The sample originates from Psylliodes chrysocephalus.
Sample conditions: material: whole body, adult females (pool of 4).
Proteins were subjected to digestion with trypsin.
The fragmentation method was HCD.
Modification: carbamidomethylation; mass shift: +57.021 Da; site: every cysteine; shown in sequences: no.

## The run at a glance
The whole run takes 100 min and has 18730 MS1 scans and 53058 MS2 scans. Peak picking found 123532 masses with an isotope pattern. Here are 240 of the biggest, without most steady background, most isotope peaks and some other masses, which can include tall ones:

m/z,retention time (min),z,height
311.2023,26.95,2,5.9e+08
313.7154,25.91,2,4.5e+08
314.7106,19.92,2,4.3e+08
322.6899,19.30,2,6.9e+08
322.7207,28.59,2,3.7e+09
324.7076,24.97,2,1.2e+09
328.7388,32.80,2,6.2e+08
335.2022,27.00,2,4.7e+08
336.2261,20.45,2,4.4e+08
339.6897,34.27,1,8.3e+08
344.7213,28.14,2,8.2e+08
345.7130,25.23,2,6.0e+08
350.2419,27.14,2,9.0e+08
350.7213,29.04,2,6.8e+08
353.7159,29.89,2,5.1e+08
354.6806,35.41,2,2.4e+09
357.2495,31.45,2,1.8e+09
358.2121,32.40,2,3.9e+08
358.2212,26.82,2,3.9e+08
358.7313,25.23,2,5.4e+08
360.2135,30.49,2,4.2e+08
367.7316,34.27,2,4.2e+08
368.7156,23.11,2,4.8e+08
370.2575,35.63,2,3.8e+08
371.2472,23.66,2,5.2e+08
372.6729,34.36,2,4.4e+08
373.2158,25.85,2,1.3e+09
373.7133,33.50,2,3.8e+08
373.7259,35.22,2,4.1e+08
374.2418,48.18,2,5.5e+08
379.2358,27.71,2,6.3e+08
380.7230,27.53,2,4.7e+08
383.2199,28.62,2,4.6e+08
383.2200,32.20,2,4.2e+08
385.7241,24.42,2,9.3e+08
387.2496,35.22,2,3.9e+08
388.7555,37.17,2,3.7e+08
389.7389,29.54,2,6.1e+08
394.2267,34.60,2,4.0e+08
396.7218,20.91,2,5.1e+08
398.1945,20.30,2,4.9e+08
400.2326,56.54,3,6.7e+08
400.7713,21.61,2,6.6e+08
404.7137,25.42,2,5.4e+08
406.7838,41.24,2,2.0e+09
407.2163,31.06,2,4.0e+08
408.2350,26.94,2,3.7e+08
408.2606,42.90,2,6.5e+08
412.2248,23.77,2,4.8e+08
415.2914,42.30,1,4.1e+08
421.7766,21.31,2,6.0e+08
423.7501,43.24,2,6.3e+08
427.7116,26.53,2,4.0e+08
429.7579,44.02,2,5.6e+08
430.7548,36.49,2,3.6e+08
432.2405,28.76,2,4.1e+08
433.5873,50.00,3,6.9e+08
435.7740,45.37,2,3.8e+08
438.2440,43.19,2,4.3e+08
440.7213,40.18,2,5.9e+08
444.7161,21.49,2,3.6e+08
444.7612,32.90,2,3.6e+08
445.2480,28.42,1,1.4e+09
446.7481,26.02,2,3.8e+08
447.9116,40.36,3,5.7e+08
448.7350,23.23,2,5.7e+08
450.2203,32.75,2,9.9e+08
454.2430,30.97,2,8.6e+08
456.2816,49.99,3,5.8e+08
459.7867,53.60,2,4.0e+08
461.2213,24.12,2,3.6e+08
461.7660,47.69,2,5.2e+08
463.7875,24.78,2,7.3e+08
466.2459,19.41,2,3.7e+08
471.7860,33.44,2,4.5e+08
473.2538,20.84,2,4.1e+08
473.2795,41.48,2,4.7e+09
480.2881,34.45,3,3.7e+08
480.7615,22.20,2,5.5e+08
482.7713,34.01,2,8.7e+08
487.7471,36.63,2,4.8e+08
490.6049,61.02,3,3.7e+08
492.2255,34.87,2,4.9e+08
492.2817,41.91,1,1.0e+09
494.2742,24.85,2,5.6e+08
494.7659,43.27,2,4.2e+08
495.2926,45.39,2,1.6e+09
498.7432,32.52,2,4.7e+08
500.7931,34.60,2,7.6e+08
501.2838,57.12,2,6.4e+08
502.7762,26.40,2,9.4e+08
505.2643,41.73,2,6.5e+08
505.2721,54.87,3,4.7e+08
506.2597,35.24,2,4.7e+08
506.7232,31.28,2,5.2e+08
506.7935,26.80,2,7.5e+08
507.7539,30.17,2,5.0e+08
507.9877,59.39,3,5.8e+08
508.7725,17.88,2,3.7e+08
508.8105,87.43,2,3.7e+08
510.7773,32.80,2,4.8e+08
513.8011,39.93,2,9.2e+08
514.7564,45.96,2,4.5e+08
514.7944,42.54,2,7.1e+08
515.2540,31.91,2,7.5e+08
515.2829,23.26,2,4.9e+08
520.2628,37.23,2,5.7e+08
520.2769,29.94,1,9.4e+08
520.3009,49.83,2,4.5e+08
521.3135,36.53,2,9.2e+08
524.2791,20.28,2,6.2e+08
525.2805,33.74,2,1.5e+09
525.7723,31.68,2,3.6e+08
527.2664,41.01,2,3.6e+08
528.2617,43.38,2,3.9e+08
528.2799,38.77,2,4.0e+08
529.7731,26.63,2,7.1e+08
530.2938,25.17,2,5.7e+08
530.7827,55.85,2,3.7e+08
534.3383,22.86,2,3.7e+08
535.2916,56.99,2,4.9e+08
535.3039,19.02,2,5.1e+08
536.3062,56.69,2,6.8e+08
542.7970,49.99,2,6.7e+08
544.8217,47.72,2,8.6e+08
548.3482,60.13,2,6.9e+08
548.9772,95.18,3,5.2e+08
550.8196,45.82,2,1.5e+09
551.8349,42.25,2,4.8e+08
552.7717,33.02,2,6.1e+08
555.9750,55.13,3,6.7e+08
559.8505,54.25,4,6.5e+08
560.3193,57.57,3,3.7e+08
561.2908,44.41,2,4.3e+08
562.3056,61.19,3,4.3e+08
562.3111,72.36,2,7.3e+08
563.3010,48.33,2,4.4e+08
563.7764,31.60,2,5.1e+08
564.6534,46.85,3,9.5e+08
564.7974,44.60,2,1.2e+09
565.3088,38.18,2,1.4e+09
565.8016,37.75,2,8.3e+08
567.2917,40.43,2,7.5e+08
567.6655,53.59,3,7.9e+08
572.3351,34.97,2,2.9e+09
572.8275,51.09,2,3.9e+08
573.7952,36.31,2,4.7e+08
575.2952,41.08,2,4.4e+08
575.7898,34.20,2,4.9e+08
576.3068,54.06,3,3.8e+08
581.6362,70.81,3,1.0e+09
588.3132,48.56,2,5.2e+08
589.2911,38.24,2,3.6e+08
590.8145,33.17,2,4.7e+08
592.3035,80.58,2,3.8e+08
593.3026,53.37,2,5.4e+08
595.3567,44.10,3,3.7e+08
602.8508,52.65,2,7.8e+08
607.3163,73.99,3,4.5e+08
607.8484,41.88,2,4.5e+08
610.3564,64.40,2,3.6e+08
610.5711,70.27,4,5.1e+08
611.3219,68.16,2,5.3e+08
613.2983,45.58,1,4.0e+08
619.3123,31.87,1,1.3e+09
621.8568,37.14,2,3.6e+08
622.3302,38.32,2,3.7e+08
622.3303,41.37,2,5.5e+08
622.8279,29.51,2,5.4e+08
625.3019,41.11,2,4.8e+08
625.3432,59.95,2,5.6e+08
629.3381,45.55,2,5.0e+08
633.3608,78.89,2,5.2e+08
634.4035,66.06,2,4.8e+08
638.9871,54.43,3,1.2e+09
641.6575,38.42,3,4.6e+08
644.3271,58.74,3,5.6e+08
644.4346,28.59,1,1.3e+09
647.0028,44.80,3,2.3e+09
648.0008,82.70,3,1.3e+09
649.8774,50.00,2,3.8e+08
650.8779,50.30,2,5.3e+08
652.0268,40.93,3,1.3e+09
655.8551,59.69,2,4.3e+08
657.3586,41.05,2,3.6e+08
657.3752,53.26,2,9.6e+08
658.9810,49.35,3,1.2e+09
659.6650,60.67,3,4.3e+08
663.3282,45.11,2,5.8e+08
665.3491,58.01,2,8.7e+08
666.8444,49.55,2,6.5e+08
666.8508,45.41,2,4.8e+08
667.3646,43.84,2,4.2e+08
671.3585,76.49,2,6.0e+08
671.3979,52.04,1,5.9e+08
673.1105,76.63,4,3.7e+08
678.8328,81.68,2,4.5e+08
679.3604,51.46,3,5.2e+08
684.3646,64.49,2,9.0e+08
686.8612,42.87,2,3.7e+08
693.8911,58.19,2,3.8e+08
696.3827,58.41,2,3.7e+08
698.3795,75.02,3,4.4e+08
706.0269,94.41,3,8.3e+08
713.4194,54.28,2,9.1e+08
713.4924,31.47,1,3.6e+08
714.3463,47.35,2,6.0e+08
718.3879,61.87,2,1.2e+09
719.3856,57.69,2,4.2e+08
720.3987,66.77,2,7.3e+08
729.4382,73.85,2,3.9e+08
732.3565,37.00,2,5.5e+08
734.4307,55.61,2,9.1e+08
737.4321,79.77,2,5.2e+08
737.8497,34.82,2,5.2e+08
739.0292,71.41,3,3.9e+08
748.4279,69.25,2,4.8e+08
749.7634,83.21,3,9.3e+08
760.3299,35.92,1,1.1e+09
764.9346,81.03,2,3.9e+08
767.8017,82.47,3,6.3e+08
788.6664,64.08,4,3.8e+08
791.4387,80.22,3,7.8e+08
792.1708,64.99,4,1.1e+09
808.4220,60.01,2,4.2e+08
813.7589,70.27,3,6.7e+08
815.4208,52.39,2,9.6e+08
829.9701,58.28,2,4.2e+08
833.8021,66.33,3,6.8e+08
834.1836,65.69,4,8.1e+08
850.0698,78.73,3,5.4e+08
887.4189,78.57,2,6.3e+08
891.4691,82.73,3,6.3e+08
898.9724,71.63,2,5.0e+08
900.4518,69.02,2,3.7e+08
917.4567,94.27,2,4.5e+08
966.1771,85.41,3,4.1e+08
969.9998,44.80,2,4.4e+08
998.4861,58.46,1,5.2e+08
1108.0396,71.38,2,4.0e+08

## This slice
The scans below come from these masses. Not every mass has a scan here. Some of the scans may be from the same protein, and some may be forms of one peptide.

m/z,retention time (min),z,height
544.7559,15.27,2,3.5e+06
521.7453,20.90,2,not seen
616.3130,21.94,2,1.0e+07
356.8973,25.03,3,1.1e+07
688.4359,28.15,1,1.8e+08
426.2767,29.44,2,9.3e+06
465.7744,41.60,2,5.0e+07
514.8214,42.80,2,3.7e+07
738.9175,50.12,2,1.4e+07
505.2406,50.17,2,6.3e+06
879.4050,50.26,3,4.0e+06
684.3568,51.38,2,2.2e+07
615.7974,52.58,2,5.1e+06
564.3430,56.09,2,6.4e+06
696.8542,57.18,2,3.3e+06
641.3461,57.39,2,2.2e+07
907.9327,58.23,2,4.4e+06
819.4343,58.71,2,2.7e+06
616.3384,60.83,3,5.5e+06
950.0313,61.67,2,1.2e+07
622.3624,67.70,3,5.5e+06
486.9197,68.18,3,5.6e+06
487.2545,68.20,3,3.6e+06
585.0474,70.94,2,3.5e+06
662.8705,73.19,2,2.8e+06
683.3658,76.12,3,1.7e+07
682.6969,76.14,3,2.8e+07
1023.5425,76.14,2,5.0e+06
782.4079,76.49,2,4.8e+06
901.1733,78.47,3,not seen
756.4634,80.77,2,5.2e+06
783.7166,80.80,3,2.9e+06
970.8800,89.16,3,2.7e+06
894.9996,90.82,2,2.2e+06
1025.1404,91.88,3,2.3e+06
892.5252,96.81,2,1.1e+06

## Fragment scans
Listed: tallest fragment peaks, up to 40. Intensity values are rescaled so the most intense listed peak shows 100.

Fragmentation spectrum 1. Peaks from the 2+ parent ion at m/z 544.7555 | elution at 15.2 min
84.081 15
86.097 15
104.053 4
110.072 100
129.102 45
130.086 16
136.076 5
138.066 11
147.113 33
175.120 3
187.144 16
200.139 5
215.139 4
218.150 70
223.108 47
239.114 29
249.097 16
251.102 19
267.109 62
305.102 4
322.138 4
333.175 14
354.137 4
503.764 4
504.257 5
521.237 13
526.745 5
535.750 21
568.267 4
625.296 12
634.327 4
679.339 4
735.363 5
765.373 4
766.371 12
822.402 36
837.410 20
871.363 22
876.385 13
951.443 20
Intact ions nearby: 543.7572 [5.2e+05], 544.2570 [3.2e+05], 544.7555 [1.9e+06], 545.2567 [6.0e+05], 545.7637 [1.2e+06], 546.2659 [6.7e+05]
Proposed sequence: HESTLGMDAK
Assignment confidence: very strong, 99%
Lower-ranked matches: nothing close
What each peak is:
* 84.08 = immonium K-NH3
* 86.10 = immonium L/I
* 104.05 = immonium M
* 110.07 = immonium H
* 129.10 = y1-H2O
* 130.09 = y1-NH3
* 147.11 = y1
* 187.14 = int. TL-CO
* 200.14 = y2-H2O
* 215.14 = int. TL
* 218.15 = y2
* 239.11 = a2
* 249.10 = b2-H2O
* 267.11 = b2
* 333.18 = y3
* 354.14 = b3
* 521.24 = y5
* 535.75 = prec-H2O++
* 568.27 = b5
* 625.30 = b6
* 634.33 = y6
* 735.36 = y7
* 822.40 = y8
* 871.36 = b8
* 951.44 = y9

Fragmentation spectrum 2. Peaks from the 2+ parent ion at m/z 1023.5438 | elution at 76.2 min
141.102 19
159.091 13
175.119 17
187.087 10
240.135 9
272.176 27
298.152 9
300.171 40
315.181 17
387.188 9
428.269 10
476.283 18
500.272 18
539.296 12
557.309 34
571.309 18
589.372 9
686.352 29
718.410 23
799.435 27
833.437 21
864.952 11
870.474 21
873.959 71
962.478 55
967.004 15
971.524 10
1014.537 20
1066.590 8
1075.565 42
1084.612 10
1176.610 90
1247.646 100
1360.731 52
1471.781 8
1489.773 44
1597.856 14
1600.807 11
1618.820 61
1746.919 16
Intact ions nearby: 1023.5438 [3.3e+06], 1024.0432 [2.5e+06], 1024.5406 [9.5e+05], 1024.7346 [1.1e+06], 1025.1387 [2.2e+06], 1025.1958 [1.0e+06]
Proposed sequence: LWKEELATIEDEISTLR
Assignment confidence: very strong, 99%
Lower-ranked matches: nothing close
What each peak is:
* 159.09 = immonium W
* 175.12 = y1
* 272.18 = a2
* 300.17 = b2
* 315.18 = int. WK
* 387.19 = int. KEE
* 428.27 = b3
* 476.28 = y4
* 500.27 = int. KEEL
* 539.30 = b4-H2O
* 557.31 = b4
* 589.37 = y5
* 686.35 = b5
* 718.41 = y6
* 799.44 = b6
* 833.44 = y7
* 864.95 = y15-H2O++
* 870.47 = b7
* 873.96 = y15++
* 962.48 = y8
* 967.00 = y16++
* 971.52 = b8
* 1014.54 = prec-H2O++
* 1066.59 = b9-H2O
* 1075.57 = y9
* 1084.61 = b9
* 1176.61 = y10
* 1247.65 = y11
* 1360.73 = y12
* 1471.78 = y13-H2O
* 1489.77 = y13
* 1600.81 = y14-H2O
* 1618.82 = y14
* 1746.92 = y15

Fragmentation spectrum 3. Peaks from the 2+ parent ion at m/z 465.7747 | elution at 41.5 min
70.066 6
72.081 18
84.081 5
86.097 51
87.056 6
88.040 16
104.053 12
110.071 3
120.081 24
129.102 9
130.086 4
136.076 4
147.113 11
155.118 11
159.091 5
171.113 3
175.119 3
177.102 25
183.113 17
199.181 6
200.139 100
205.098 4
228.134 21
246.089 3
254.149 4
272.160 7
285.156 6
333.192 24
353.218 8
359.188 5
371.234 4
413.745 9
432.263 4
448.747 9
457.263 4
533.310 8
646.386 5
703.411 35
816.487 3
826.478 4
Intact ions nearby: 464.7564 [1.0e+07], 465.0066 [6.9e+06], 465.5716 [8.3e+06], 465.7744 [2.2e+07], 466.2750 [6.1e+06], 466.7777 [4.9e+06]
Proposed sequence: NLGITVWK
Assignment confidence: very strong, 99%
Lower-ranked matches: nothing close
What each peak is:
* 72.08 = immonium V
* 84.08 = immonium K-NH3
* 86.10 = immonium L/I
* 87.06 = a1
* 129.10 = y1-H2O
* 130.09 = y1-NH3
* 147.11 = y1
* 159.09 = immonium W
* 171.11 = int. LG
* 200.14 = a2
* 228.13 = b2
* 254.15 = int. GIT-H2O
* 272.16 = int. GIT
* 285.16 = b3
* 333.19 = y2
* 432.26 = y3
* 457.26 = prec-NH3++
* 533.31 = y4
* 646.39 = y5
* 703.41 = y6
* 816.49 = y7

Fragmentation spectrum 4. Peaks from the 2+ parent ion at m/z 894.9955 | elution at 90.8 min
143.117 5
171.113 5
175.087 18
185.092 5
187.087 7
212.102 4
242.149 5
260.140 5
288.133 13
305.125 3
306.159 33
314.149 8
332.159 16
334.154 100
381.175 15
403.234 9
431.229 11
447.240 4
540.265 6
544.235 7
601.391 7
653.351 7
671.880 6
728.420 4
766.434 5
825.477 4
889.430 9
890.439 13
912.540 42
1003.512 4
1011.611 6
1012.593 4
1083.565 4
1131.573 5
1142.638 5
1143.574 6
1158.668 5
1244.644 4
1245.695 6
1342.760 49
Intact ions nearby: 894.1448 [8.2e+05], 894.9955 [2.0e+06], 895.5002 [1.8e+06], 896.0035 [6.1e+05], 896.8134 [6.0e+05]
Proposed sequence: FWIPSFVPVDLDLIK
Assignment confidence: strong, 90%
Lower-ranked matches: nothing close
What each peak is:
* 185.09 = int. PS
* 306.16 = a2
* 314.15 = int. PSF-H2O
* 332.16 = int. PSF
* 334.15 = b2
* 431.23 = int. PSFV
* 447.24 = b3
* 540.27 = int. PVDLD
* 601.39 = y5
* 653.35 = int. PVDLDL
* 671.88 = y12++
* 728.42 = y13++
* 912.54 = y8
* 1011.61 = y9
* 1158.67 = y10
* 1245.70 = y11
* 1342.76 = y12

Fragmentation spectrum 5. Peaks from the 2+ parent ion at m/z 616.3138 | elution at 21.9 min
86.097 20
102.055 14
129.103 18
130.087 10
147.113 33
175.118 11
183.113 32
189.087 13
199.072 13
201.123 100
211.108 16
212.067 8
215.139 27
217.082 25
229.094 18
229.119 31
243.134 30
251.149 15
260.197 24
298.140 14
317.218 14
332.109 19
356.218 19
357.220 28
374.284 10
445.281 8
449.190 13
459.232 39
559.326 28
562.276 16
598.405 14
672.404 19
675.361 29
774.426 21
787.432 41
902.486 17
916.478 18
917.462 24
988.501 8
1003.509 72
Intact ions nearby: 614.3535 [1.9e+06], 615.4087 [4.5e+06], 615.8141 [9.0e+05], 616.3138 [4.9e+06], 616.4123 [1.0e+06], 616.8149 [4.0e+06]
Proposed sequence: EVSEDINQGIK
Assignment confidence: very strong, 99%
Lower-ranked matches: nothing close
What each peak is:
* 86.10 = immonium L/I
* 102.06 = a1
* 129.10 = y1-H2O
* 130.09 = y1-NH3
* 147.11 = y1
* 189.09 = int. SE-CO
* 199.07 = int. SE-H2O
* 201.12 = a2
* 211.11 = b2-H2O
* 217.08 = int. SE
* 229.12 = b2
* 260.20 = y2
* 298.14 = b3-H2O
* 317.22 = y3
* 332.11 = int. SED
* 445.28 = y4
* 559.33 = y5
* 672.40 = y6
* 787.43 = y7
* 916.48 = y8
* 1003.51 = y9

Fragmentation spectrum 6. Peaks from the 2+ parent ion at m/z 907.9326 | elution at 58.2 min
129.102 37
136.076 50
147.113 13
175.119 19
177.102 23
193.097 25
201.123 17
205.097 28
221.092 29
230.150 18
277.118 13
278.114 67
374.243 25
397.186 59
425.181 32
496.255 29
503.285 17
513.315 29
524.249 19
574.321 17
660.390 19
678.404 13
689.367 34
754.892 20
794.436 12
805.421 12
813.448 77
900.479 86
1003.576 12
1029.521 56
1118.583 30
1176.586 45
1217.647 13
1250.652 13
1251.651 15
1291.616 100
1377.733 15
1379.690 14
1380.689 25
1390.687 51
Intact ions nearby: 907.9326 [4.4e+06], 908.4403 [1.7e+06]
Proposed sequence: GYGFVDFESPAAAEGAVK
Assignment confidence: very strong, 99%
Lower-ranked matches: nothing close
What each peak is:
* 129.10 = y1-H2O
* 136.08 = immonium Y
* 147.11 = y1
* 177.10 = int. GF-CO
* 193.10 = a2
* 205.10 = int. GF
* 221.09 = b2
* 277.12 = int. FE
* 278.11 = b3
* 374.24 = y4
* 397.19 = a4
* 425.18 = b4
* 496.26 = a5
* 503.29 = y5
* 524.25 = b5
* 574.32 = y6
* 813.45 = y9
* 900.48 = y10
* 1029.52 = y11
* 1176.59 = y12
* 1291.62 = y13
* 1390.69 = y14

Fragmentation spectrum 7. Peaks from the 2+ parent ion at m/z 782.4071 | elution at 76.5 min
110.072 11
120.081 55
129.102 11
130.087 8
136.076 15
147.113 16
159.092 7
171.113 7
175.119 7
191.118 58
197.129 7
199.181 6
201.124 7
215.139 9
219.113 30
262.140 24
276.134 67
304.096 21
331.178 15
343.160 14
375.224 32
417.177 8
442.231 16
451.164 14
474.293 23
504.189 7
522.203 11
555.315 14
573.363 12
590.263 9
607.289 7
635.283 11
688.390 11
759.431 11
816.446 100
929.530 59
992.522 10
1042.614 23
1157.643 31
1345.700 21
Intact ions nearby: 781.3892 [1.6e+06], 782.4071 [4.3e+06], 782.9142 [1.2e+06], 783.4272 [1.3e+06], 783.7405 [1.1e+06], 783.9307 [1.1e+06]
Proposed sequence: AFGMDLLGADVVIDK
Assignment confidence: very strong, 99%
Lower-ranked matches: nothing close
What each peak is:
* 120.08 = immonium F
* 129.10 = y1-H2O
* 130.09 = y1-NH3
* 147.11 = y1
* 171.11 = int. LG
* 191.12 = a2
* 219.11 = b2
* 262.14 = y2
* 276.13 = b3
* 304.10 = int. GMD
* 343.16 = int. GADV
* 375.22 = y3
* 417.18 = int. GMDL
* 451.16 = int. FGMD
* 474.29 = y4
* 504.19 = b5-H2O
* 522.20 = b5
* 573.36 = y5
* 607.29 = a6
* 635.28 = b6
* 688.39 = y6
* 759.43 = y7
* 816.45 = y8
* 929.53 = y9
* 1042.61 = y10
* 1157.64 = y11
* 1345.70 = y13

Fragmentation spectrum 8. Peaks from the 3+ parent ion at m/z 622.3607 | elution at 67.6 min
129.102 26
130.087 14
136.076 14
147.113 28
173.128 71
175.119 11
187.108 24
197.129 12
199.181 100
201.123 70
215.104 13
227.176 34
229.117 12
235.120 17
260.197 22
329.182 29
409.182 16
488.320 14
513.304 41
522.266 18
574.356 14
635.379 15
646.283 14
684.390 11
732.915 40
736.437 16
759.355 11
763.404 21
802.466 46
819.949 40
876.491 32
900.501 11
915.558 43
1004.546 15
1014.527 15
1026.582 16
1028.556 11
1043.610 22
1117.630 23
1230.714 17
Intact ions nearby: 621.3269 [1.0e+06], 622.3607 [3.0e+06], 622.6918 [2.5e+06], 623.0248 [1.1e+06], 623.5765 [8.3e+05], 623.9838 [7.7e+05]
Proposed sequence: LLSSPHLLQLTECLLK
Assignment confidence: strong, 90%
Lower-ranked matches: nothing close
What each peak is:
* 129.10 = y1-H2O
* 130.09 = y1-NH3
* 147.11 = y1
* 199.18 = a2
* 227.18 = b2
* 260.20 = y2
* 409.18 = int. SSPH
* 684.39 = y11++
* 732.92 = y12++
* 763.40 = y6
* 819.95 = y14++
* 876.49 = y7
* 1004.55 = y8
* 1117.63 = y9
* 1230.71 = y10

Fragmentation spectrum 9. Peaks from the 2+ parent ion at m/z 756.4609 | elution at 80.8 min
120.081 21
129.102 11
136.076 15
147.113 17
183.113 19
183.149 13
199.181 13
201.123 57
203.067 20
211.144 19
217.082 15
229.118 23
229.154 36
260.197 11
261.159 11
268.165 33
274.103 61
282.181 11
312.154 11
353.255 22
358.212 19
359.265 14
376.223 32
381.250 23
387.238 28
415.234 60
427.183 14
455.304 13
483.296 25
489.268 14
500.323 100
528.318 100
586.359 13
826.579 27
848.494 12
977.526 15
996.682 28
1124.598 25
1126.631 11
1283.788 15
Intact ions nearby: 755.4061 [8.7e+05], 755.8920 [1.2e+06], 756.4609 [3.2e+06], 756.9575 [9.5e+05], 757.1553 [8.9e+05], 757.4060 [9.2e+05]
Proposed sequence: EVTDAGILQLIVLK
Assignment confidence: strong, 90%
Lower-ranked matches: nothing close
What each peak is:
* 129.10 = y1-H2O
* 147.11 = y1
* 201.12 = a2
* 229.12 = b2
* 260.20 = y2
* 312.15 = b3-H2O
* 359.27 = y3
* 427.18 = b4-H2O
* 826.58 = y7
* 996.68 = y9
* 1283.79 = y12
Probable co-eluting peptide: SDAIFEFIVDQVK, 2+, precursor 755.89. Ions: b2 203.07, b3 274.10, y4 489.27, y8 977.53, y9 1124.60

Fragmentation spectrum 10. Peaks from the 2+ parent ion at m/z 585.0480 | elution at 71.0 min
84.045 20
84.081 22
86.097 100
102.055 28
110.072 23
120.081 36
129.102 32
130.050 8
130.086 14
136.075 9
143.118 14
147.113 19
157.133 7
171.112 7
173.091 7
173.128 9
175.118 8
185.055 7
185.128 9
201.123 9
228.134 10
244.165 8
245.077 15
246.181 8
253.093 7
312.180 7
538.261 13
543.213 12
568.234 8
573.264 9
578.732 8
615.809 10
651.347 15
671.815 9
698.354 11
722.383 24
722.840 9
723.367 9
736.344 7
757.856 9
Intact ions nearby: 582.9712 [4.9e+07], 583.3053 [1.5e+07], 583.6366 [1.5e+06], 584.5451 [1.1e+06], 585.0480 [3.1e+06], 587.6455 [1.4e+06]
Proposed sequence: no confident match

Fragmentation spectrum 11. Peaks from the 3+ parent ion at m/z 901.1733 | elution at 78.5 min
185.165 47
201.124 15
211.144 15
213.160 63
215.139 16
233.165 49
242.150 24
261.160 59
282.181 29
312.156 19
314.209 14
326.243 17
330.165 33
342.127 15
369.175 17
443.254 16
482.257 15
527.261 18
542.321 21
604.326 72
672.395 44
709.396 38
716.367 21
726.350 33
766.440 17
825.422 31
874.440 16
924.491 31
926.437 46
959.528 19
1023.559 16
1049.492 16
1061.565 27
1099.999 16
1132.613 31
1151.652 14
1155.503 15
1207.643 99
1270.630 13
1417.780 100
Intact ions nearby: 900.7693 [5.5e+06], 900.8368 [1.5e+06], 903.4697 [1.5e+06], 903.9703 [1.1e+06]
Proposed sequence: LVLTDLQGDLTLPLPSVVVAQHQDK picked at isotope +2
Assignment confidence: strong, 90%
Lower-ranked matches: nothing close
What each peak is:
* 185.17 = a2
* 211.14 = int. LP
* 213.16 = b2
* 215.14 = int. LT
* 242.15 = int. LQ
* 312.16 = int. LTD-H2O
* 314.21 = int. VLT
* 326.24 = b3
* 330.17 = int. LTD
* 443.25 = int. LTDL
* 527.26 = y4
* 542.32 = b5
* 604.33 = y11++
* 709.40 = y13++
* 726.35 = y6
* 766.44 = b7-NH3
* 825.42 = y7
* 924.49 = y8
* 1023.56 = y9
* 1207.64 = y11
* 1417.78 = y13

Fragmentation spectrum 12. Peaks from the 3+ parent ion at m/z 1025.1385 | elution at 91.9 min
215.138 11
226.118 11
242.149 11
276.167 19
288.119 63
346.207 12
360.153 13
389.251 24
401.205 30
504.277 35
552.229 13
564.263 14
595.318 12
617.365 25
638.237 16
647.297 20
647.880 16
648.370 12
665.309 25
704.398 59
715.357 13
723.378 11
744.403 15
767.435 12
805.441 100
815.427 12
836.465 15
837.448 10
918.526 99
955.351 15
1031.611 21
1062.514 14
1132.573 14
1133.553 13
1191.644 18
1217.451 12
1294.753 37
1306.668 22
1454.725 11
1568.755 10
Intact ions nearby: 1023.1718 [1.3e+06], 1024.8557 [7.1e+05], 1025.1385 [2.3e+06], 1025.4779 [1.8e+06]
Proposed sequence: SAEIYTPDFYDTTDFDCILTSLDLTR picked at isotope +1
Assignment confidence: very strong, 99%
Lower-ranked matches: nothing close
What each peak is:
* 215.14 = int. LT
* 276.17 = y2
* 288.12 = b3
* 360.15 = int. PDF
* 389.25 = y3
* 401.21 = b4
* 504.28 = y4
* 564.26 = b5
* 617.37 = y5
* 647.30 = b6-H2O
* 665.31 = b6
* 704.40 = y6
* 805.44 = y7
* 918.53 = y8
* 1031.61 = y9
* 1191.64 = y10
* 1306.67 = y11
* 1568.76 = y13

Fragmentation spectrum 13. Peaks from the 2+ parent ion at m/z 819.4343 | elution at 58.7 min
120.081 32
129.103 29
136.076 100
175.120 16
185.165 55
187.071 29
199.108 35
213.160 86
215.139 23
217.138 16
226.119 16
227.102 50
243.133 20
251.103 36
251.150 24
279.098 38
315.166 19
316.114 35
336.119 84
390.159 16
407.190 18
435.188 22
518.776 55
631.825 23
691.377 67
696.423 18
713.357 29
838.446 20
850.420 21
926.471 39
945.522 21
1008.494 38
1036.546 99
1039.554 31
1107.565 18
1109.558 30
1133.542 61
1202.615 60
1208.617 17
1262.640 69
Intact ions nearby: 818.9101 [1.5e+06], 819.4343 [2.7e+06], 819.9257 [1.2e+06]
Proposed sequence: VLYPEPTFPYGNLK
Assignment confidence: strong, 90%
Lower-ranked matches: nothing close
What each peak is:
* 120.08 = immonium F
* 129.10 = y1-H2O
* 136.08 = immonium Y
* 185.17 = a2
* 199.11 = int. PT
* 213.16 = b2
* 227.10 = int. PE
* 518.78 = y9++
* 631.83 = y11++
* 691.38 = y6
* 713.36 = y12++
* 838.45 = y7
* 1036.55 = y9
* 1262.64 = y11

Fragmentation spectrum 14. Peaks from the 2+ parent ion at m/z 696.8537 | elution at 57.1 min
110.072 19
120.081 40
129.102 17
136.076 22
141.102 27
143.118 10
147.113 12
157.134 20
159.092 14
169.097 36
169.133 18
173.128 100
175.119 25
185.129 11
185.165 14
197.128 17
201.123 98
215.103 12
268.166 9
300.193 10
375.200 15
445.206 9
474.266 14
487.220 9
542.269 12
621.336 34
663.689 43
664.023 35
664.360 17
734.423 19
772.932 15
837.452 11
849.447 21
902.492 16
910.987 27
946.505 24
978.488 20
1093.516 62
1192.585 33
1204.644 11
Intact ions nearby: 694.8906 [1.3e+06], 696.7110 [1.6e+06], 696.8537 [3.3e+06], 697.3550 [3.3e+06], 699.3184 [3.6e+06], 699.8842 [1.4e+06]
Proposed sequence: SLVDEDIFVAER
Assignment confidence: very strong, 99%
Lower-ranked matches: nothing close
What each peak is:
* 120.08 = immonium F
* 173.13 = a2
* 175.12 = y1
* 201.12 = b2
* 215.10 = int. VD
* 300.19 = b3
* 375.20 = y3
* 474.27 = y4
* 621.34 = y5
* 734.42 = y6
* 849.45 = y7
* 978.49 = y8
* 1093.52 = y9
* 1192.59 = y10

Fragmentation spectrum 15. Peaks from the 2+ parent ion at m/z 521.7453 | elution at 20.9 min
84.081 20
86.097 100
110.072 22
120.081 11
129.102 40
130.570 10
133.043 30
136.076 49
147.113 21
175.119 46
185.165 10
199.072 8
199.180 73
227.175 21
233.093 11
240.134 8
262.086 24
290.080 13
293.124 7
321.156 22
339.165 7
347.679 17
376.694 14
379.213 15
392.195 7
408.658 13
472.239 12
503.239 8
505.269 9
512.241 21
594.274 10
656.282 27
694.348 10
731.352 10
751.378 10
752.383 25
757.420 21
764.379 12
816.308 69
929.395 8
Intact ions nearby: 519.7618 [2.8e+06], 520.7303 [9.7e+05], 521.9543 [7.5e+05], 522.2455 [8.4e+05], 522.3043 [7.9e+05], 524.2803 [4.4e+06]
Proposed sequence: LLCSCYAR
Assignment confidence: very strong, 98%
Lower-ranked matches: nothing close
What each peak is:
* 86.10 = immonium L/I
* 133.04 = immonium C(cam)
* 136.08 = immonium Y
* 175.12 = y1
* 199.18 = a2
* 227.18 = b2
* 392.20 = y3-NH3
* 408.66 = y6++
* 656.28 = y5
* 816.31 = y6
* 929.40 = y7

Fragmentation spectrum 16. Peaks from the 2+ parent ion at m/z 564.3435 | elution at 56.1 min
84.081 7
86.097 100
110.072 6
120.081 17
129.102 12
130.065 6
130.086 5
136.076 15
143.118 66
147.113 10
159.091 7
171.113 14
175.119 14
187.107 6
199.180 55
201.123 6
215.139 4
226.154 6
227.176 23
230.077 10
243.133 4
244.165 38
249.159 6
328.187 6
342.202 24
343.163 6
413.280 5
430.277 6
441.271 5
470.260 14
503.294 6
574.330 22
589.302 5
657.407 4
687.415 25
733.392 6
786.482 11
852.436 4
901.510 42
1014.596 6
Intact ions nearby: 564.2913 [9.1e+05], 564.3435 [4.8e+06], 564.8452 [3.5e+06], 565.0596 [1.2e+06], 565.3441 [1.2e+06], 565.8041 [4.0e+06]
Proposed sequence: ILDVIANTLR
Assignment confidence: very strong, 99%
Lower-ranked matches: nothing close
What each peak is:
* 86.10 = immonium L/I
* 175.12 = y1
* 199.18 = a2
* 215.14 = int. TL
* 227.18 = b2
* 328.19 = int. LDV
* 342.20 = b3
* 441.27 = b4
* 503.29 = y4
* 574.33 = y5
* 687.42 = y6
* 786.48 = y7
* 901.51 = y8
* 1014.60 = y9

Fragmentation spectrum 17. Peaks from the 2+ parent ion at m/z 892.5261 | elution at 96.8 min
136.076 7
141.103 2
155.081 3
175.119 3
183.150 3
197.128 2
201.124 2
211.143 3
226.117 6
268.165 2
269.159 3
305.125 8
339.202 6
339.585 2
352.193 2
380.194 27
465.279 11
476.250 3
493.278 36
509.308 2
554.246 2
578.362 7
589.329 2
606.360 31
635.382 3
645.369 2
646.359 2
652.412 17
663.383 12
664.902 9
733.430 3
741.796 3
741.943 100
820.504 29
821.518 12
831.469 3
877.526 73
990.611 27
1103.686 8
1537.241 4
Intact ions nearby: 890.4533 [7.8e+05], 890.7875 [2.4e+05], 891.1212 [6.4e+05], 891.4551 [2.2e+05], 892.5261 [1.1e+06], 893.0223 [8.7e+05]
Proposed sequence: unassigned

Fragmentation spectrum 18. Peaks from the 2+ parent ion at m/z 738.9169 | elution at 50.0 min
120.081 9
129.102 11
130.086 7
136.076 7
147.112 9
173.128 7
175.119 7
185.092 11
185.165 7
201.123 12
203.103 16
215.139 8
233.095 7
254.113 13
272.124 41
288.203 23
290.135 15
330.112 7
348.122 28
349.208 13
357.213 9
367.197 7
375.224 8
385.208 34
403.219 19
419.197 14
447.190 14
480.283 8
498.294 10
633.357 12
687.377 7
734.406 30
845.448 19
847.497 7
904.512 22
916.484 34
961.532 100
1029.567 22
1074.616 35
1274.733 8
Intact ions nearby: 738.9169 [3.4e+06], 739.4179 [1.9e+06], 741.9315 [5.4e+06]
Proposed sequence: TTSLLGGITGNITTK
Assignment confidence: very strong, 99%
Lower-ranked matches: nothing close
What each peak is:
* 129.10 = y1-H2O
* 130.09 = y1-NH3
* 147.11 = y1
* 173.13 = int. SL-CO
* 185.09 = b2-H2O
* 201.12 = int. SL
* 203.10 = b2
* 215.14 = int. IT
* 272.12 = b3-H2O
* 290.14 = b3
* 349.21 = y3
* 375.22 = a4
* 385.21 = b4-H2O
* 403.22 = b4
* 498.29 = b5-H2O
* 633.36 = y6
* 734.41 = y7
* 847.50 = y8
* 904.51 = y9
* 961.53 = y10
* 1074.62 = y11
* 1274.73 = y13

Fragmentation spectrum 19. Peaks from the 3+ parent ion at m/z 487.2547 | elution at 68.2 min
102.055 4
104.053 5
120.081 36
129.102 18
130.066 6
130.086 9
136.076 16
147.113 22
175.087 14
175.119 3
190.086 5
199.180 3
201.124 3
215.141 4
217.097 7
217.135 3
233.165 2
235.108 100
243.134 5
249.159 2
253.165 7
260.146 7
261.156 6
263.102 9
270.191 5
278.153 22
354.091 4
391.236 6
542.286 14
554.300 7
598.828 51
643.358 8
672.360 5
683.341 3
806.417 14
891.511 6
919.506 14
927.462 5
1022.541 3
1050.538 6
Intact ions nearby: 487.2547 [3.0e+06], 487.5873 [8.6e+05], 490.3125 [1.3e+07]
Proposed sequence: DFLRPFEYIMK picked at isotope +1
Assignment confidence: very strong, 99%
Lower-ranked matches: nothing close
What each peak is:
* 102.06 = immonium E
* 104.05 = immonium M
* 120.08 = immonium F
* 129.10 = y1-H2O
* 130.09 = y1-NH3
* 136.08 = immonium Y
* 147.11 = y1
* 235.11 = a2
* 263.10 = b2
* 270.19 = int. LR
* 278.15 = y2
* 391.24 = y3
* 542.29 = y8++
* 554.30 = y4
* 598.83 = y9++
* 672.36 = y10++
* 683.34 = y5
* 927.46 = y7

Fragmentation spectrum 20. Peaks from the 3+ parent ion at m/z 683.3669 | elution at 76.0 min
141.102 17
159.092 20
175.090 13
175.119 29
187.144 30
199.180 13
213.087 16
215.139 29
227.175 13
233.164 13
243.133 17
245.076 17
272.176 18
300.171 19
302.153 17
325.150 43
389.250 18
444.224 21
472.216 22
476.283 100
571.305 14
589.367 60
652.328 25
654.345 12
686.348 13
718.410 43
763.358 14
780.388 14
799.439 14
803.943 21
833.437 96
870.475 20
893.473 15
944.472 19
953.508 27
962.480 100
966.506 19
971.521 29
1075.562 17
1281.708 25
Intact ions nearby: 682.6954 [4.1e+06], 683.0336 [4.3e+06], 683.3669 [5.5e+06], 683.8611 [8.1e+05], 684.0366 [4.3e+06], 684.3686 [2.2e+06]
Proposed sequence: LWKEELATIEDEISTLR picked at isotope +2
Assignment confidence: very strong, 99%
Lower-ranked matches: nothing close
What each peak is:
* 159.09 = immonium W
* 175.12 = y1
* 187.14 = int. TI-CO
* 215.14 = int. TI
* 243.13 = int. EL
* 245.08 = int. ED
* 272.18 = a2
* 300.17 = b2
* 389.25 = y3
* 444.22 = int. WKE
* 476.28 = y4
* 589.37 = y5
* 686.35 = b5
* 718.41 = y6
* 799.44 = b6
* 833.44 = y7
* 870.48 = b7
* 944.47 = y8-H2O
* 953.51 = b8-H2O
* 962.48 = y8
* 971.52 = b8
* 1075.56 = y9

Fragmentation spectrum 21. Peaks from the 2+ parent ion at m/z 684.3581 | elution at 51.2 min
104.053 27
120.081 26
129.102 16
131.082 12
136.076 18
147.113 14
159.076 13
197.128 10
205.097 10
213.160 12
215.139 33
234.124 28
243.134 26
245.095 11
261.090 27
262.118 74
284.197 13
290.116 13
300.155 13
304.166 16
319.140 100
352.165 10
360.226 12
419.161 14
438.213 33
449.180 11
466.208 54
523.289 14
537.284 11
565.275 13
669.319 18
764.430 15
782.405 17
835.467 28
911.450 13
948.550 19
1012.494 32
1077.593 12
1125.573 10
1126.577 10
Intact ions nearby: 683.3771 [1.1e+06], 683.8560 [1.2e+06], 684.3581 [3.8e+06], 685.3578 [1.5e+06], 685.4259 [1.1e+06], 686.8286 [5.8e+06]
Proposed sequence: ELITELTTEYR
Assignment confidence: strong, 95%
Lower-ranked matches: nothing close
What each peak is:
* 136.08 = immonium Y
* 215.14 = a2
* 243.13 = b2
* 669.32 = y5
* 782.41 = y6
* 911.45 = y7
* 1012.49 = y8
* 1125.57 = y9
* 1126.58 = y9 iso1
Probable co-eluting peptide: SAMELAQLYAAAK, 2+, precursor 683.86. Ions: y1 147.11, b2 159.08, b3 290.12, y4 360.23, b4 419.16, y5 523.29, y7 764.43, y8 835.47, y9 948.55, y10 1077.59

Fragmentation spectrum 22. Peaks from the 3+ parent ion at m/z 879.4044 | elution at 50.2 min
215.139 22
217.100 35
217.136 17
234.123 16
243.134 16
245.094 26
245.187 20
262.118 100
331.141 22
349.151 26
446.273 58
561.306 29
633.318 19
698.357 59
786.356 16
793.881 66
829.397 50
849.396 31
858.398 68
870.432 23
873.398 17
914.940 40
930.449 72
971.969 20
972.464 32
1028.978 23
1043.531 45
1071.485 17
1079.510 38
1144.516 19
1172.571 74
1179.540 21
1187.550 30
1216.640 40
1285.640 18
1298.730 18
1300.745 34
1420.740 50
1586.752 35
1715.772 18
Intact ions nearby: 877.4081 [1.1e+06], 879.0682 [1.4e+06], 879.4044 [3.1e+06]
Proposed sequence: FNSETNNLEGDEIELTMHDGTIR picked at isotope +1
Assignment confidence: very strong, 99%
Lower-ranked matches: nothing close
What each peak is:
* 215.14 = int. LT
* 234.12 = a2
* 243.13 = int. LE
* 245.09 = b2-NH3
* 262.12 = b2
* 331.14 = b3-H2O
* 349.15 = b3
* 446.27 = y4
* 561.31 = y5
* 698.36 = y6
* 793.88 = y14++
* 829.40 = y7
* 849.40 = y15-H2O++
* 858.40 = y15++
* 873.40 = prec-NH3+++
* 914.94 = y16++
* 930.45 = y8
* 971.97 = y17++
* 972.46 = y17++ iso1
* 1028.98 = y18++
* 1043.53 = y9
* 1079.51 = y19++
* 1172.57 = y10
* 1187.55 = y21++
* 1586.75 = y14
* 1715.77 = y15

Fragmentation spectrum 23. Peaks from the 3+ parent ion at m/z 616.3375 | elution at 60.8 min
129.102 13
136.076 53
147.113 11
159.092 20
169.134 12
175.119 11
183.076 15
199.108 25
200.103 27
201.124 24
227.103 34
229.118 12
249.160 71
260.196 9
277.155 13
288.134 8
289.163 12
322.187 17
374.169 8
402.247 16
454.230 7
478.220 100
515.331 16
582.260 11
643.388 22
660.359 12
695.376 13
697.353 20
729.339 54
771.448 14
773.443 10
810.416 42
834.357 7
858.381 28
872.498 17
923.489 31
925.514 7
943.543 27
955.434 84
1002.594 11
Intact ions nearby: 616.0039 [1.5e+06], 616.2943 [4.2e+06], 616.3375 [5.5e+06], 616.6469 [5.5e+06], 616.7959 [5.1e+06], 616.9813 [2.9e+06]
Proposed sequence: no peptide assigned

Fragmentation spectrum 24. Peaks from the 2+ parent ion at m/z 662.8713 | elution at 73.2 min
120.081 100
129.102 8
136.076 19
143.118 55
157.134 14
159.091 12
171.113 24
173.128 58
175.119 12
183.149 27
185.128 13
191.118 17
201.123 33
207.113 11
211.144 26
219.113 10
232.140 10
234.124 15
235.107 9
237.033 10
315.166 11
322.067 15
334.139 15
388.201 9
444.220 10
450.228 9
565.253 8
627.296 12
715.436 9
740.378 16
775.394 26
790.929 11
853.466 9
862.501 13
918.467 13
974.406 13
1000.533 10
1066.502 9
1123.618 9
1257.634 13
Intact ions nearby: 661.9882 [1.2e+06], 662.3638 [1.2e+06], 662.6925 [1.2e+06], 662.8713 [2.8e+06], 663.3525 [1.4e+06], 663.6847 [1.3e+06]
Proposed sequence: SINFFINLVEK picked at isotope +1
Assignment confidence: moderate, 75%
Lower-ranked matches: another sequence or form - very weak, 25%
What each peak is:
* 120.08 = immonium F
* 129.10 = y1-H2O
* 173.13 = a2
* 201.12 = b2
* 315.17 = b3
* 444.22 = b4-H2O
* 715.44 = y6
* 862.50 = y7
* 1123.62 = y9

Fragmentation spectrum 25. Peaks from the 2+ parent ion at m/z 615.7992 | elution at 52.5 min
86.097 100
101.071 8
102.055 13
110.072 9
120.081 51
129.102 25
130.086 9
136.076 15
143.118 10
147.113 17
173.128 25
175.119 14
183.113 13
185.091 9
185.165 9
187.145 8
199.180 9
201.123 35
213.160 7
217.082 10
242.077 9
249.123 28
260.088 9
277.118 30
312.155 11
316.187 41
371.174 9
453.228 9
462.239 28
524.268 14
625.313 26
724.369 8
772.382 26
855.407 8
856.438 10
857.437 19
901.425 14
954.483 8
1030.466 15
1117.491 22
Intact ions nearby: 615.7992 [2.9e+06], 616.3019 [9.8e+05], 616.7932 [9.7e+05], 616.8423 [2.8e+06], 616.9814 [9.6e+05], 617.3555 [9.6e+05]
Proposed sequence: FEVMYVPSMK
Assignment confidence: very strong, 99%
Lower-ranked matches: nothing close
What each peak is:
* 102.06 = immonium E
* 120.08 = immonium F
* 129.10 = y1-H2O
* 130.09 = y1-NH3
* 136.08 = immonium Y
* 147.11 = y1
* 249.12 = a2
* 277.12 = b2
* 462.24 = y4
* 724.37 = y6
* 855.41 = y7
* 954.48 = y8

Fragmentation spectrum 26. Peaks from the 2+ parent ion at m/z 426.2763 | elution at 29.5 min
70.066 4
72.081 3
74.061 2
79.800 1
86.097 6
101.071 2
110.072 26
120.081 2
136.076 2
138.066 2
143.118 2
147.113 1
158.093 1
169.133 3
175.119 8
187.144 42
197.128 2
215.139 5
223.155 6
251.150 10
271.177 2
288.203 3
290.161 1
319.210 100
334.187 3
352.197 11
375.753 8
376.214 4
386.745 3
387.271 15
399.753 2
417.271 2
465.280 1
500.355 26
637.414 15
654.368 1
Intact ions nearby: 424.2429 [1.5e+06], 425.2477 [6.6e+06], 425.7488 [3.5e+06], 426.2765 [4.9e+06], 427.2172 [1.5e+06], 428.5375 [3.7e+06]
Proposed sequence: TLHVIIR
Assignment confidence: moderate, 80%
Lower-ranked matches: TLHIVIR - very weak, 20%
What each peak is (best match):
* 72.08 = immonium V
* 74.06 = a1
* 86.10 = immonium L/I
* 110.07 = immonium H
* 158.09 = y1-NH3
* 175.12 = y1
* 187.14 = a2
* 197.13 = b2-H2O
* 215.14 = b2
* 223.16 = int. LH-CO
* 251.15 = int. LH
* 271.18 = y2-NH3
* 288.20 = y2
* 319.21 = y5++
* 334.19 = b3-H2O
* 352.20 = b3
* 375.75 = y6++
* 417.27 = prec-H2O++
* 500.36 = y4
* 637.41 = y5

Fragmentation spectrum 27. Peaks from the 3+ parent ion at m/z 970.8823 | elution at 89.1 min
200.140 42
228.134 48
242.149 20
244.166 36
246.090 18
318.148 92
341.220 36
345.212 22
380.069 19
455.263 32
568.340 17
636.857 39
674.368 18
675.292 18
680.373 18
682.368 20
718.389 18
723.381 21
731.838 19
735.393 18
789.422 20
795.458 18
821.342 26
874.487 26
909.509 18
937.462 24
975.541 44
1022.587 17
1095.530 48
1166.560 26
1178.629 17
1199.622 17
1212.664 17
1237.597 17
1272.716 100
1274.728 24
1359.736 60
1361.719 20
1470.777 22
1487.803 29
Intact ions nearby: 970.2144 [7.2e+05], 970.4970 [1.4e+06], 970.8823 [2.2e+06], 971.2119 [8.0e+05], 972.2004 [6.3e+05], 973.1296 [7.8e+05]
Proposed sequence: NLLNLNLNLSSLIQSPSITSIDTLTPK picked at isotope +1
Assignment confidence: very strong, 99%
Lower-ranked matches: nothing close
What each peak is:
* 200.14 = a2
* 228.13 = b2
* 242.15 = int. IQ
* 244.17 = y2
* 341.22 = b3
* 345.21 = y3
* 455.26 = b4
* 568.34 = b5
* 636.86 = y12++
* 674.37 = y6
* 680.37 = y13++
* 735.39 = y14-H2O++
* 795.46 = b7
* 874.49 = y8
* 909.51 = b8
* 975.54 = y9
* 1022.59 = b9
* 1178.63 = b11-H2O
* 1272.72 = y12
* 1359.74 = y13
* 1470.78 = y14-NH3
* 1487.80 = y14

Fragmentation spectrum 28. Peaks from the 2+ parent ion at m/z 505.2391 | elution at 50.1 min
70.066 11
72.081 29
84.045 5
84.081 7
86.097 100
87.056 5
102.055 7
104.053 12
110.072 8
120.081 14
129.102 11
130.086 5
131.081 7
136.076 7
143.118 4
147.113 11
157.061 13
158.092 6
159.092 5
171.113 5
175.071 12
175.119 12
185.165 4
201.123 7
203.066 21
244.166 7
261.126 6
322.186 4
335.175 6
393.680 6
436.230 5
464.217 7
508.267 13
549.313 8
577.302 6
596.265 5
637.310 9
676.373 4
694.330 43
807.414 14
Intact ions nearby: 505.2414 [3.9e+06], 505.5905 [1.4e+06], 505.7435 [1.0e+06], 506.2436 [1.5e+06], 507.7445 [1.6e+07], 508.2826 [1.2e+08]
Proposed sequence: SDLGEWFR
Assignment confidence: very strong, 99%
Lower-ranked matches: nothing close
What each peak is:
* 84.05 = immonium E-H2O
* 86.10 = immonium L/I
* 102.06 = immonium E
* 120.08 = immonium F
* 143.12 = int. LG-CO
* 158.09 = y1-NH3
* 159.09 = immonium W
* 171.11 = int. LG
* 175.07 = a2
* 175.12 = y1
* 203.07 = b2
* 322.19 = y2
* 508.27 = y3
* 637.31 = y4
* 694.33 = y5
* 807.41 = y6
Probable co-eluting peptide: TLHDELEVIEGMK, 3+, precursor 505.26. Ions: y1 147.11, y3 335.18, y4 464.22, y5 577.30, b5 596.27, y6 676.37

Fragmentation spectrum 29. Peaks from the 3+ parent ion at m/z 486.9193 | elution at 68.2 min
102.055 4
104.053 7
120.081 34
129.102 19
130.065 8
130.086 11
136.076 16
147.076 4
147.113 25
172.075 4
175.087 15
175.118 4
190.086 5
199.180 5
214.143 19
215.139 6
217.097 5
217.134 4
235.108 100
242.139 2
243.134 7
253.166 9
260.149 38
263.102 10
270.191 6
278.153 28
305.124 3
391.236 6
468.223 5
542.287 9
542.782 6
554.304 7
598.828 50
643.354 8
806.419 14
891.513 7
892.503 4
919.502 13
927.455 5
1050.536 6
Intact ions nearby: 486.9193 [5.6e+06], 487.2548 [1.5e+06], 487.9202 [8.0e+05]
Proposed sequence: DFLRPFEYIMK
Assignment confidence: very strong, 99%
Lower-ranked matches: nothing close
What each peak is:
* 102.06 = immonium E
* 104.05 = immonium M
* 120.08 = immonium F
* 129.10 = y1-H2O
* 130.09 = y1-NH3
* 136.08 = immonium Y
* 147.11 = y1
* 235.11 = a2
* 263.10 = b2
* 270.19 = int. LR
* 278.15 = y2
* 391.24 = y3
* 542.29 = y8++
* 554.30 = y4
* 598.83 = y9++
* 927.46 = y7

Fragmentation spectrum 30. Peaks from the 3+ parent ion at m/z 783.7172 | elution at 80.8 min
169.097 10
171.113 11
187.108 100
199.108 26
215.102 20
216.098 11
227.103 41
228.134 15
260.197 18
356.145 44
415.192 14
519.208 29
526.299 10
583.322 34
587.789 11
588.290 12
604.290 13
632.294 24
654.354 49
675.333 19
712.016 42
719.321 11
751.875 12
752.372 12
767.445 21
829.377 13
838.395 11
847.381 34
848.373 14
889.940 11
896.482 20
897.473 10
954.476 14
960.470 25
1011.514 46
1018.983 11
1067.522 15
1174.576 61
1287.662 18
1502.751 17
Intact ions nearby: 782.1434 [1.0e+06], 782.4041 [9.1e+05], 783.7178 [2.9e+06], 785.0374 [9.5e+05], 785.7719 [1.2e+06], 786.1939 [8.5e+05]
Proposed sequence: DVPEEYLSQIYDEIAGHEIK picked at isotope +1
Assignment confidence: very strong, 99%
Lower-ranked matches: nothing close
What each peak is:
* 187.11 = a2
* 199.11 = int. PE-CO
* 215.10 = b2
* 216.10 = int. SQ
* 227.10 = int. PE
* 260.20 = y2
* 356.15 = int. PEE
* 519.21 = int. PEEY
* 526.30 = y4
* 583.32 = y5
* 587.79 = y10++
* 588.29 = y10++ iso1
* 632.29 = int. PEEYL
* 654.35 = y6
* 712.02 = y18+++
* 719.32 = int. PEEYLS
* 751.88 = y13++
* 752.37 = y13++ iso1
* 767.45 = y7
* 889.94 = y15++
* 896.48 = y8
* 954.48 = y16++
* 1011.51 = y9
* 1018.98 = y17++
* 1067.52 = y18++
* 1174.58 = b10
* 1287.66 = y11
* 1502.75 = y13

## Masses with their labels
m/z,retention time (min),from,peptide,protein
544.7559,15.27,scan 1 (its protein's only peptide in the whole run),HESTLGMDAK,60S ribosomal protein L29 (A0A9P0D2G2) (rests on one peptide)
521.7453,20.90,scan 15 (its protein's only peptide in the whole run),LLCSCYAR,J domain-containing protein (A0A9P0GAP4) (rests on one peptide)
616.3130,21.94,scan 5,EVSEDINQGIK,Tumor protein D54 (A0A9P0CBI6)
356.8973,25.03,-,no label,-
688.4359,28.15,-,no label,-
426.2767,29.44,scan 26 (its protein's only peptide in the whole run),TLHVIIR (uncertain),"E3 ubiquitin-protein ligase AMFR (A0A9P0CMT5), if the peptide is right (rests on one peptide)"
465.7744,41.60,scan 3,NLGITVWK,Tumor protein D54 (A0A9P0CBI6)
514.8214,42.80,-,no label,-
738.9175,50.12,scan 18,TTSLLGGITGNITTK,Tumor protein D54 (A0A9P0CBI6)
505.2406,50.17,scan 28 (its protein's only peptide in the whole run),SDLGEWFR,Derlin (A0A9P0G952) (rests on one peptide)
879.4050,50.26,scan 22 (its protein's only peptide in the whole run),FNSETNNLEGDEIELTMHDGTIR picked at isotope +1,CTLH domain-containing protein (A0A9P0C9U2) (rests on one peptide)
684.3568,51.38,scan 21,ELITELTTEYR,K Homology domain-containing protein (A0A9P0G7W7)
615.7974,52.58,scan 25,FEVMYVPSMK,K Homology domain-containing protein (A0A9P0G7W7)
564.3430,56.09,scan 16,ILDVIANTLR,Inositol-tetrakisphosphate 1-kinase (A0A9P0GDB1)
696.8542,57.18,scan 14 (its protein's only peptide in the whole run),SLVDEDIFVAER,Pescadillo homolog (A0A9P0CFJ6) (rests on one peptide)
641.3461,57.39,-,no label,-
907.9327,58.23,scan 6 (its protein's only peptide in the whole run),GYGFVDFESPAAAEGAVK,Protein alan shepard (A0A9P0CKS3) (rests on one peptide)
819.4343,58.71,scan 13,VLYPEPTFPYGNLK,Cytochrome P450 (A0A9P0CP50)
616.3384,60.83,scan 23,no label,-
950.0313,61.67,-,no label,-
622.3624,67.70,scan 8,LLSSPHLLQLTECLLK,SEC7 domain-containing protein (A0A9P0CGL0)
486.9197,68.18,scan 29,DFLRPFEYIMK,SEC7 domain-containing protein (A0A9P0CGL0)
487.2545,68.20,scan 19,DFLRPFEYIMK picked at isotope +1,SEC7 domain-containing protein (A0A9P0CGL0)
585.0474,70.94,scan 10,no label,-
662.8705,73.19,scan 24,SINFFINLVEK picked at isotope +1 (uncertain),"Cytochrome P450 (A0A9P0CP50), if the peptide is right"
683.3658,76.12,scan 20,LWKEELATIEDEISTLR picked at isotope +2,Tumor protein D54 (A0A9P0CBI6)
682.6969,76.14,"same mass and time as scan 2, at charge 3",LWKEELATIEDEISTLR,Tumor protein D54 (A0A9P0CBI6)
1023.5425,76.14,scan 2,LWKEELATIEDEISTLR,Tumor protein D54 (A0A9P0CBI6)
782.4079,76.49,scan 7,AFGMDLLGADVVIDK,Inositol-tetrakisphosphate 1-kinase (A0A9P0GDB1)
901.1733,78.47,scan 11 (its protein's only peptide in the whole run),LVLTDLQGDLTLPLPSVVVAQHQDK picked at isotope +2,CTLH domain-containing protein (A0A9P0C9U2) (rests on one peptide)
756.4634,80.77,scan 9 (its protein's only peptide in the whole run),EVTDAGILQLIVLK,"ATP synthase subunit s, mitochondrial (A0A9P0CNF6) (rests on one peptide)"
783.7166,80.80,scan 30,DVPEEYLSQIYDEIAGHEIK picked at isotope +1,SEC7 domain-containing protein (A0A9P0CGL0)
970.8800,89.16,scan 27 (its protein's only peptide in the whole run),NLLNLNLNLSSLIQSPSITSIDTLTPK picked at isotope +1,Rab GTPase-activating protein 1-like (A0A9P0CZH1) (rests on one peptide)
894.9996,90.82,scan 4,FWIPSFVPVDLDLIK,Cytochrome P450 (A0A9P0CP50)
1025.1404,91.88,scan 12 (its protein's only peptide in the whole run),SAEIYTPDFYDTTDFDCILTSLDLTR picked at isotope +1,Uncharacterized protein (A0A9P0GKB4) (rests on one peptide)
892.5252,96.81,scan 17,no label,-

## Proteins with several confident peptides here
- Scans 2, 3, 5, 18 and 20: 4 peptides of Tumor protein D54 (PSYICH_LOCUS259, A0A9P0CBI6). These scans cover residues 156-172, 188-206 and 237-251 of its 321 residues.
- Scans 4 and 13: 2 peptides of Cytochrome P450 (PSYICH_LOCUS5224, A0A9P0CP50). These scans cover residues 33-46 and 79-93 of its 513 residues. Scan 24 may belong here too.
- Scans 7 and 16: 2 peptides of Inositol-tetrakisphosphate 1-kinase (PSYICH_LOCUS12917, A0A9P0GDB1). These scans cover residues 257-266 and 268-282 of its 321 residues.
- Scans 8, 19, 29 and 30: 3 peptides of SEC7 domain-containing protein (PSYICH_LOCUS2646, A0A9P0CGL0). These scans cover residues 760-779, 1098-1108 and 1509-1524 of its 1677 residues.
- Scans 11 and 22: 2 peptides of CTLH domain-containing protein (PSYICH_LOCUS272, A0A9P0C9U2). These scans cover residues 690-712 and 869-893 of its 922 residues.
- Scans 21 and 25: 2 peptides of K Homology domain-containing protein (PSYICH_LOCUS2350, A0A9P0G7W7). These scans cover residues 59-68 and 118-128 of its 130 residues.